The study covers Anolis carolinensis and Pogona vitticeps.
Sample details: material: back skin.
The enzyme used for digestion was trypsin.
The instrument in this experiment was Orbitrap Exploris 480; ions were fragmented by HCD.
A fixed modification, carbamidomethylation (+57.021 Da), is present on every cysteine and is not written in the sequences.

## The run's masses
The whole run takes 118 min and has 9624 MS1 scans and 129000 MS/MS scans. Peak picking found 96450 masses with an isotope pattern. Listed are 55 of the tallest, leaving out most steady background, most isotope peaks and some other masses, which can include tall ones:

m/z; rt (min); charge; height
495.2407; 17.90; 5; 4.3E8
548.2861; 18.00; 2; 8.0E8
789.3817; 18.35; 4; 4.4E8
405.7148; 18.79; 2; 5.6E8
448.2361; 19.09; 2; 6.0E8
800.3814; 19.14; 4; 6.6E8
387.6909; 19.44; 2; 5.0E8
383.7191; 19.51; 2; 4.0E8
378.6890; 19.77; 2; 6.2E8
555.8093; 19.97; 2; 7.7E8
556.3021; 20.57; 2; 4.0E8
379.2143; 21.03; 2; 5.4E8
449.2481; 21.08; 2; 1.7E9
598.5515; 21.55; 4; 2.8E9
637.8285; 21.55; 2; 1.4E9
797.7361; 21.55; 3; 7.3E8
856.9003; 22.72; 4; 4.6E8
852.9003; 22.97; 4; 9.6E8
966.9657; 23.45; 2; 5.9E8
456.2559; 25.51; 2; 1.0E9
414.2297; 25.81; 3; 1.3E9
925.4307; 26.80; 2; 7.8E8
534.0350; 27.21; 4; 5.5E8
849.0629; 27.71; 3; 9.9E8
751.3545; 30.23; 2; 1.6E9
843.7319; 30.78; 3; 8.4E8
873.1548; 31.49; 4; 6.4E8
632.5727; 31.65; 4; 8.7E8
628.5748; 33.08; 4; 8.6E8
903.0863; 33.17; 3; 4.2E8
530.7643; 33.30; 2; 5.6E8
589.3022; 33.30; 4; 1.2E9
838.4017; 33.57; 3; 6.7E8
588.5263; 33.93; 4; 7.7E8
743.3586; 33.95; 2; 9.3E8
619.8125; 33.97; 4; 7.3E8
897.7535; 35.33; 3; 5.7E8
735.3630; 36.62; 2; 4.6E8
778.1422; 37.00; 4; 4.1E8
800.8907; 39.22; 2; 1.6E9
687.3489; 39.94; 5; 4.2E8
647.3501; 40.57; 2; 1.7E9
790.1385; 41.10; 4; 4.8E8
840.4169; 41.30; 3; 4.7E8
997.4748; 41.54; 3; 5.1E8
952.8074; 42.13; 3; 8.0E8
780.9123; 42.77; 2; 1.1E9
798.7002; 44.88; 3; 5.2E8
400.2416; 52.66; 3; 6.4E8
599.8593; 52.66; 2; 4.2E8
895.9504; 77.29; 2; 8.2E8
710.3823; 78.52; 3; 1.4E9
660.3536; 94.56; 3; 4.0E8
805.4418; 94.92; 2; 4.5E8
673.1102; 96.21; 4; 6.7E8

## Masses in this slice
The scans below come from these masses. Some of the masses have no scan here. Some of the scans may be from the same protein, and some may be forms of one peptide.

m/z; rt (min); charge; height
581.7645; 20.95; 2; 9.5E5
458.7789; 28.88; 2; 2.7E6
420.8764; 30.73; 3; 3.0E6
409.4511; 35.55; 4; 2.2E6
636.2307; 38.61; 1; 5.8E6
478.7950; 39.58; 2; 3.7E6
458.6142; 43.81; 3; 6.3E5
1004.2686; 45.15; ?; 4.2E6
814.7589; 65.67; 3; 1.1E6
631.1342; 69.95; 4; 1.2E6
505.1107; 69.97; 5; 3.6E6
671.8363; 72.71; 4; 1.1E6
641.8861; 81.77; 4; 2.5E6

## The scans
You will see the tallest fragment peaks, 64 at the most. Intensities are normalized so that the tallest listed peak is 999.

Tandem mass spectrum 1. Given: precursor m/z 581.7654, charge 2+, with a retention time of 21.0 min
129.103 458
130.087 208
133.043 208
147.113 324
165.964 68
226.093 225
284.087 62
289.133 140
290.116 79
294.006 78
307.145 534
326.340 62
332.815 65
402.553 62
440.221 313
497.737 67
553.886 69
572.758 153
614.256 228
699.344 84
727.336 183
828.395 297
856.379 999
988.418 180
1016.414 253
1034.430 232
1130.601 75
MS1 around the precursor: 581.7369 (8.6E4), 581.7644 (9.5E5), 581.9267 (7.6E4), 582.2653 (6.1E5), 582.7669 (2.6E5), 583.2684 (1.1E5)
Marked peaks: 147.11 y1 +K | 307.15 y2 +C | 440.22 y7^2 | 497.74 y8^2 +D | 284.09 b3 +[Gln->pyro-Glu]-QGD | 614.26 b6 +SSR | 727.34 b7 +L | 856.38 b8 +E | 1016.41 b9 +C | 129.10 y1-H2O | 130.09 y1-NH3 | 289.13 y2-H2O | 290.12 y2-NH3 | 699.34 a7 | 988.42 a9 | 572.76 precursor-H2O^2 | 133.04 C(cam) immonium
Sequences that fit:
#1 [Gln->pyro-Glu]-QGDSSRLECK [0.95]

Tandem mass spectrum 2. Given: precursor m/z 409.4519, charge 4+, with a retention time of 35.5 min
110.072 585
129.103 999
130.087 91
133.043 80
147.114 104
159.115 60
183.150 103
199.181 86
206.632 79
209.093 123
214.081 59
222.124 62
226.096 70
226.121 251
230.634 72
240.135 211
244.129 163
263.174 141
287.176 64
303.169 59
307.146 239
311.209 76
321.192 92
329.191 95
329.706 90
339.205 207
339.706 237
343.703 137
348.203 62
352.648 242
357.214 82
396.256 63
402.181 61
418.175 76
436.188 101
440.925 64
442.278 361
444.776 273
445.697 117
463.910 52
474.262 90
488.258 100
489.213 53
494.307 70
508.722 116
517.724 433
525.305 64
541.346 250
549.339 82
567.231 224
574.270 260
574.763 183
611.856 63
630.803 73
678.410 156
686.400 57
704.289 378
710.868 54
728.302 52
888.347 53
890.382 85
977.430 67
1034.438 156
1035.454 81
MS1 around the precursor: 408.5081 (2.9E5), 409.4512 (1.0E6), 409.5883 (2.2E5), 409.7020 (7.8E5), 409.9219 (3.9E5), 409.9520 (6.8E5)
Marked peaks: 147.11 y1 +K | 307.15 y2 +C | 436.19 y3 +E | 567.23 y4 +M | 704.29 y5 +H | 352.65 y5^2 | 402.18 y6^2 +V | 890.38 y7 +S | 445.70 y7^2 | 977.43 y8 +S | 489.21 y8^2 | 1034.44 y9 +G | 517.72 y9^2 | 574.27 y10^2 +L | 630.80 y11^2 +I | 488.26 b4 | 129.10 y1-H2O | 130.09 y1-NH3 | 418.18 y3-H2O | 508.72 y9-H2O^2 | 357.21 int DKI | 110.07 H immonium | 133.04 C(cam) immonium
Sequences that fit:
#1 MDKILGSSVHMECK [0.99]

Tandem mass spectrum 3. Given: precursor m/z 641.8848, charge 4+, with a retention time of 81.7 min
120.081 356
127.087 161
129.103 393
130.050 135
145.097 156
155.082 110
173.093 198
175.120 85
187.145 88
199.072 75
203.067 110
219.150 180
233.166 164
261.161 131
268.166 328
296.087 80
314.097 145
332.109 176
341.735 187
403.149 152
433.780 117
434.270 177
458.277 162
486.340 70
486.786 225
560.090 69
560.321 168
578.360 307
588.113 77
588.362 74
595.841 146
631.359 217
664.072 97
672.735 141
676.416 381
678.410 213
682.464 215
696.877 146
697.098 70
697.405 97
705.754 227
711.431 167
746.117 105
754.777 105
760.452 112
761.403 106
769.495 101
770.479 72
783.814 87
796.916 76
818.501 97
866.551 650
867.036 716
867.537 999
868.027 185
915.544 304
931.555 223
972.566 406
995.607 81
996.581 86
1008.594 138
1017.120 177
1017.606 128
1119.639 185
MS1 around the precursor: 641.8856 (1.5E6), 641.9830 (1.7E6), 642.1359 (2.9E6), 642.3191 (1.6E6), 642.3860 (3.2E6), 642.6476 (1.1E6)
Marked peaks: 175.12 y1 +R | 486.34 y4 +VVL | 682.46 y6 +PV | 341.74 y6^2 | 769.50 y7 +S | 866.55 y8 +P | 433.78 y8^2 | 818.50 y14^2 | 867.04 y15^2 +P | 578.36 y15^3 | 931.56 y16^2 +E | 1017.12 y17^2 +K[Carbamyl] | 678.41 y17^3 | 711.43 y18^3 +V | 760.45 y19^3 +F | 173.09 b2 +AT | 1008.59 y17-NH3^2 | 155.08 b2-H2O | 268.17 b3-H2O | 145.10 a2 | 120.08 F immonium | 867.54 y15^2 M+1
Sequences that fit:
#1 ATLFVK[Carbamyl]EPPRFIQKPSPVVVLR [0.85]

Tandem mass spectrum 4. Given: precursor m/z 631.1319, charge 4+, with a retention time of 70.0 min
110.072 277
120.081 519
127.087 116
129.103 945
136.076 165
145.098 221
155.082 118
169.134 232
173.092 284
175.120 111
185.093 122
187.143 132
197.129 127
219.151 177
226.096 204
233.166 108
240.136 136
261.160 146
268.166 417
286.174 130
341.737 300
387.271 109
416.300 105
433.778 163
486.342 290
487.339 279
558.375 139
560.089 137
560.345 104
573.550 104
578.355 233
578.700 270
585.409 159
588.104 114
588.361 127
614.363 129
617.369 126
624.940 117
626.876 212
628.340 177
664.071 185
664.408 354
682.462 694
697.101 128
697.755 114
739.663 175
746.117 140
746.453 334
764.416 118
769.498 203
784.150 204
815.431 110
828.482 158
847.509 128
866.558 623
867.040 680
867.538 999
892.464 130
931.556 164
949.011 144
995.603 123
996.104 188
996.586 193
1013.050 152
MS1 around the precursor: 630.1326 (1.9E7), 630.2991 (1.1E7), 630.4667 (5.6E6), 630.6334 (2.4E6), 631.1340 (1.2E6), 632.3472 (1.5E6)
Against scan 3, this peptide measures about 43.01 Da lighter. Recurring here: scan 3's y6, y6^2, y7, y8, y8^2, y15^2, y15^3 and y16^2. Shifted by that mass, divided by the ion's charge: scan 3's y17^2 to 995.60, y17^3 to 664.07, y18^3 to 697.10, y19^3 to 746.12.
Marked peaks: 175.12 y1 +R | 387.27 y3 +VL | 486.34 y4 +V | 585.41 y5 +V | 682.46 y6 +P | 341.74 y6^2 | 769.50 y7 +S | 866.56 y8 +P | 433.78 y8^2 | 867.04 y15^2 | 578.36 y15^3 | 931.56 y16^2 +E | 995.60 y17^2 +K | 664.07 y17^3 | 697.10 y18^3 +V | 746.12 y19^3 +F | 173.09 b2 +AT | 286.17 b3 +L | 828.48 b14^2 | 155.08 b2-H2O | 268.17 b3-H2O | 145.10 a2 | 626.88 precursor-NH3^4 | 169.13 int PV-CO | 185.09 int PS | 197.13 int PV | 233.17 int LF-CO | 261.16 int LF | 120.08 F immonium | 664.41 y17^3 M+1 | 746.45 y19^3 M+1 | 867.54 y15^2 M+1 | 996.10 y17^2 M+1
Sequences that fit:
#1 ATLFVKEPPRFIQKPSPVVVLR [0.99]

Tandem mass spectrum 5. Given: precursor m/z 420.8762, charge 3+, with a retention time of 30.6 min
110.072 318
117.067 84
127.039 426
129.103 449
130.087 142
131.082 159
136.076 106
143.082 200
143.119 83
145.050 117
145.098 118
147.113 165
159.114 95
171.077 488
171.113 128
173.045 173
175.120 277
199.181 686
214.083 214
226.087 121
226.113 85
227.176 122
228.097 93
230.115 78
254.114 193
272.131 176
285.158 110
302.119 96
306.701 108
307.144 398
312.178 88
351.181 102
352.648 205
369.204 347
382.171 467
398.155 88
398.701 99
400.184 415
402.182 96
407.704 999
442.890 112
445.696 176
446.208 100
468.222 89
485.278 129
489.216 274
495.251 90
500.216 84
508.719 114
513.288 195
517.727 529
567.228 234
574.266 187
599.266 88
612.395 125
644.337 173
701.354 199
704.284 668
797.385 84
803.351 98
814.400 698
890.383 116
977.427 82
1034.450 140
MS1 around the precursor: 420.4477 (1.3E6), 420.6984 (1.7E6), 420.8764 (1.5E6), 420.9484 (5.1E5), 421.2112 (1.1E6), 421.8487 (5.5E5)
Against scan 2, this peptide measures about 374.17 Da lighter. Recurring here: that scan's y6^2, y7, y7^2, y8, y8^2, y9, y9^2 and y10^2.
Marked peaks: 147.11 y1 +K | 307.14 y2 +C | 567.23 y4 +ME | 704.28 y5 +H | 352.65 y5^2 | 803.35 y6 +V | 402.18 y6^2 | 890.38 y7 +S | 445.70 y7^2 | 977.43 y8 +S | 489.22 y8^2 | 1034.45 y9 +G | 517.73 y9^2 | 574.27 y10^2 +L | 227.18 b2 +IL | 129.10 y1-H2O | 130.09 y1-NH3 | 508.72 y9-H2O^2 | 199.18 a2 | 110.07 H immonium
Sequences that fit:
#1 ILGSSVHMECK [0.99]

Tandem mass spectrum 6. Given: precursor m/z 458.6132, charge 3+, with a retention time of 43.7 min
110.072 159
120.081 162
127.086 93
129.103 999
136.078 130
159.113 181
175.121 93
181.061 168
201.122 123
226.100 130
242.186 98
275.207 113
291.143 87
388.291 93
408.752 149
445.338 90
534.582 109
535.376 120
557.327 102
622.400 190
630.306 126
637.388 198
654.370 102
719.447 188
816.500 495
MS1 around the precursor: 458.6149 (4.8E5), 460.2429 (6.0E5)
Marked peaks: 275.21 y2 +KK | 388.29 y3 +L | 622.40 y5 +SF | 719.45 y6 +P | 816.50 y7 +P | 408.75 y7^2 | 637.39 y11^2 | 557.33 b5 | 654.37 b6 +P | 129.10 y1-H2O | 159.11 a2 | 201.12 int SL | 242.19 int LK | 120.08 F immonium
Sequences that fit:
#1 VSLKEPPSFLKK picked at isotope +1 [0.99]

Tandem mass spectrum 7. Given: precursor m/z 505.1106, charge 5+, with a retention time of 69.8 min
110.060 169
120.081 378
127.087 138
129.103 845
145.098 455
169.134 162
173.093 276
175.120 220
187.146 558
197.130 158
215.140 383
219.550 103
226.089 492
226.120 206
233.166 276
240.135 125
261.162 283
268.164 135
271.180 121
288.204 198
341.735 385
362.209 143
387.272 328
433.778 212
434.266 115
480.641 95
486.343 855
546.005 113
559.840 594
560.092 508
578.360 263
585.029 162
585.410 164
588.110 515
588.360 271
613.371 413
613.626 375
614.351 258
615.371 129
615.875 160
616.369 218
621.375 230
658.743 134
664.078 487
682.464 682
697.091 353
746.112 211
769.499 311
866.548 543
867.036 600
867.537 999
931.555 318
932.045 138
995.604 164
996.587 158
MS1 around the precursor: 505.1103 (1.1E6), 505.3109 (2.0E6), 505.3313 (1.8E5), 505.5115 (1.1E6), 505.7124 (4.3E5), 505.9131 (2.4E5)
Same neutral mass as scan 4, at another charge and at about the same time. Recurring here: that scan's y8^2, y15^2, y15^3, y16^2, y17^2, y17^3, y18^3 and y19^3.
Marked peaks: 175.12 y1 +R | 288.20 y2 +L | 387.27 y3 +V | 486.34 y4 +V | 585.41 y5 +V | 682.46 y6 +P | 341.74 y6^2 | 769.50 y7 +S | 866.55 y8 +P | 433.78 y8^2 | 546.01 y14^3 | 867.04 y15^2 +P | 578.36 y15^3 | 931.56 y16^2 +E | 621.38 y16^3 | 995.60 y17^2 +K | 664.08 y17^3 | 697.09 y18^3 +V | 746.11 y19^3 +F | 173.09 b2 +AT | 271.18 y2-NH3 | 268.16 b3-H2O | 145.10 a2 | 169.13 int PV-CO | 187.15 int TL-CO | 197.13 int PV | 215.14 int TL | 233.17 int LF-CO | 261.16 int LF | 362.21 int TLF | 120.08 F immonium | 867.54 y15^2 M+1
Sequences that fit:
#1 ATLFVKEPPRFIQKPSPVVVLR [0.99]

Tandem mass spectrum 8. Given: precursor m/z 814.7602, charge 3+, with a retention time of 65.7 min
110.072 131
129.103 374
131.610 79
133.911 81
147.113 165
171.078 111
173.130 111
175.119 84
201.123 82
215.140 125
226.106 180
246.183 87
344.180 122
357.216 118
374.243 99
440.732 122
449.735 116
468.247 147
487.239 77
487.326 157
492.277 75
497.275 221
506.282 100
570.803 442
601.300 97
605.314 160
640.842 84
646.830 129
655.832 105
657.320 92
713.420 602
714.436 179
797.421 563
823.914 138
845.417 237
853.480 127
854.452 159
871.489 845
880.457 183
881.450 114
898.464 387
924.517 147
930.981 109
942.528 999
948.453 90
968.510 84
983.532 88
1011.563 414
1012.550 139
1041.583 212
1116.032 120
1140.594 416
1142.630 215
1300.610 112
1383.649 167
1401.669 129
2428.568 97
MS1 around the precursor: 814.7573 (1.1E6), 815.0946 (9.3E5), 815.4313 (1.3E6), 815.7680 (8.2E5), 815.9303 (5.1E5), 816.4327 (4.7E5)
Marked peaks: 147.11 y1 +K | 246.18 y2 +V | 374.24 y3 +Q | 487.33 y4 +L | 713.42 y6 +PE | 357.22 y6^2 | 871.49 y8 +GT | 942.53 y9 +A | 1041.58 y10 +V | 1142.63 y11 +T | 201.12 b2 +VT | 601.30 b5 +ERD | 797.42 b7 +PV | 898.46 b8 +T | 449.74 b8^2 | 1011.56 b9 +L | 506.28 b9^2 | 1140.59 b10 +E | 570.80 b10^2 | 1300.61 b11 +C | 1401.67 b12 +T | 129.10 y1-H2O | 853.48 y8-H2O | 854.45 y8-NH3 | 924.52 y9-H2O | 880.46 b8-H2O | 881.45 b8-NH3 | 440.73 b8-H2O^2 | 497.28 b9-H2O^2 | 1383.65 b12-H2O | 173.13 a2 | 215.14 int TL | 344.18 int TLE | 468.25 int PELQ
Sequences that fit:
#1 VTERDPVTLECTVAGTPELQVK [0.99]

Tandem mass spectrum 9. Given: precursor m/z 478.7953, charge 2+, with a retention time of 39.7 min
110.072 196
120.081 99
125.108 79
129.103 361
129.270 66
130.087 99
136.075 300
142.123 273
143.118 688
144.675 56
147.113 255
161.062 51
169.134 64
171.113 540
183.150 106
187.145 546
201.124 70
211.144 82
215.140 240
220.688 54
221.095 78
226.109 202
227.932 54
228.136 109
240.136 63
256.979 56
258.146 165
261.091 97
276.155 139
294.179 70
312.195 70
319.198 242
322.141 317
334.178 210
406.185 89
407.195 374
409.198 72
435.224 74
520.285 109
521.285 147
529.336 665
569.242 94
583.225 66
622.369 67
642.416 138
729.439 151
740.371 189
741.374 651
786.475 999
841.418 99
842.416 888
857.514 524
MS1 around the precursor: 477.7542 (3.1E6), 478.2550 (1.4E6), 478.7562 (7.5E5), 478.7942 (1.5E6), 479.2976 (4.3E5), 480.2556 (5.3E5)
Marked peaks: 147.11 y1 +K | 319.20 y3 +TA | 529.34 y5 +PI | 642.42 y6 +L | 786.48 y8 +GS | 857.51 y9 +A | 171.11 b2 +VA | 228.14 b3 +G | 129.10 y1-H2O | 130.09 y1-NH3 | 201.12 y2-NH3 | 143.12 a2 | 240.14 int GSL-H2O | 258.15 int GSL | 312.20 int PIT
Sequences that fit:
#1 VAGSLPITAK [0.99]
Likely co-fragmented peptide: ITGYIMEK [z=2] - 215.14 b2 | 276.16 y2 | 407.20 y3 | 435.22 b4 | 520.29 y4 | 740.37 y6 | 841.42 y7

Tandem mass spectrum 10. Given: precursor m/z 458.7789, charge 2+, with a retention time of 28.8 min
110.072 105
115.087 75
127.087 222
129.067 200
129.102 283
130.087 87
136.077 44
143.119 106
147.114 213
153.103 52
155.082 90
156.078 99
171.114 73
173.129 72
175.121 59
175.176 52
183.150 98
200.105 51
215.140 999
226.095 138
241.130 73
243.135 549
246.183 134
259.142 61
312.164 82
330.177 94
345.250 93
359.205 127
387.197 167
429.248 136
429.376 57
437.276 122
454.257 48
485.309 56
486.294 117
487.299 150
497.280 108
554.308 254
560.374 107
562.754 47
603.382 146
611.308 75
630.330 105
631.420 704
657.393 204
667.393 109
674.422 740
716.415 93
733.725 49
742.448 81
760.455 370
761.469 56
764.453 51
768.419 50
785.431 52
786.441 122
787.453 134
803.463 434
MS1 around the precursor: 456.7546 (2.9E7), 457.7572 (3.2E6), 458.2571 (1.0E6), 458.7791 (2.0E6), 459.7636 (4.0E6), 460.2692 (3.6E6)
Marked peaks: 147.11 y1 +K | 246.18 y2 +V | 345.25 y3 +V | 603.38 y5 +SK[Carbamyl] | 674.42 y6 +A | 803.46 y7 +E | 243.14 b2 +LE | 129.10 y1-H2O | 130.09 y1-NH3 | 657.39 y6-NH3 | 786.44 y7-NH3 | 215.14 a2 | 241.13 int SK[Carbamyl]-H2O | 259.14 int SK[Carbamyl] | 330.18 int ASK[Carbamyl] | 429.25 int ASK[Carbamyl]V
Sequences that fit:
#1 LEASK[Carbamyl]VVK [0.90]

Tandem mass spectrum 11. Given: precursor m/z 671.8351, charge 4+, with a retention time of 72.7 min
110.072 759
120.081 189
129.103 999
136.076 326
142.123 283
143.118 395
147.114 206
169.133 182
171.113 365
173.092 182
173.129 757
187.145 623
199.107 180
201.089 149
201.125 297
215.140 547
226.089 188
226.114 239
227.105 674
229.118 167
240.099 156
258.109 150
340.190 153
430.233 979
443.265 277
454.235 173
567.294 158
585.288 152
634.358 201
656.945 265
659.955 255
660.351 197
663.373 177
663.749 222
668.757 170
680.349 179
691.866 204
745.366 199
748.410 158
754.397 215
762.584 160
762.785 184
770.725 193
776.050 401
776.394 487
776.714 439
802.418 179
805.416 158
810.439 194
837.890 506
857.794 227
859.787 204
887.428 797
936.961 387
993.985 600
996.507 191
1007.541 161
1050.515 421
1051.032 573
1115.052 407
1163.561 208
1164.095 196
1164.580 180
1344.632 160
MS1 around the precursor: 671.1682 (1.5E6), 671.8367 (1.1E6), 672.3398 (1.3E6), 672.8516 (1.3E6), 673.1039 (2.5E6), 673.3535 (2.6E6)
Marked peaks: 147.11 y1 +K | 430.23 y4 +PGE | 567.29 y5 +H | 837.89 y13^2 | 887.43 y14^2 +V | 936.96 y15^2 +V | 993.99 y16^2 +N | 1050.52 y17^2 +I | 1115.05 y18^2 +E | 1163.56 y19^2 +P | 776.05 y19^3 | 215.14 b2 +IT | 585.29 b6 | 129.10 y1-H2O | 187.15 a2 | 340.19 int PEI | 454.24 int PEIN | 110.07 H immonium | 136.08 Y immonium
Sequences that fit:
#1 ITGSPEINVVWYRNDMELHPGEK [0.99]

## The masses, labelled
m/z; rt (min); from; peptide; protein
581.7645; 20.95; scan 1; [Gln->pyro-Glu]-QGDSSRLECK; TTN
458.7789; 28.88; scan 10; LEASK[Carbamyl]VVK; TTN
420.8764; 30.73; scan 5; ILGSSVHMECK; TTN
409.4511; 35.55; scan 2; MDKILGSSVHMECK; TTN
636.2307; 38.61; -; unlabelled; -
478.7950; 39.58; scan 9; VAGSLPITAK; TTN
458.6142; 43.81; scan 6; VSLKEPPSFLKK picked at isotope +1; TTN
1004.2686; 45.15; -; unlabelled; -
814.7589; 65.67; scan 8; VTERDPVTLECTVAGTPELQVK; TTN
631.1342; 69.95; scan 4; ATLFVKEPPRFIQKPSPVVVLR; TTN
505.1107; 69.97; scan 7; ATLFVKEPPRFIQKPSPVVVLR; TTN
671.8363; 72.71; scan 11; ITGSPEINVVWYRNDMELHPGEK; TTN
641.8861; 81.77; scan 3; ATLFVK[Carbamyl]EPPRFIQKPSPVVVLR; TTN

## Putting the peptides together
- Scans 1, 2, 3, 4, 5, 6, 7, 8, 9, 10 and 11: 9 peptides of Titin (TTN, A0ABM5EUM0). These scans cover residues 6047-6068, 6236-6247, 6346-6367, 6440-6463 and 6623-6663 of its 35318 residues.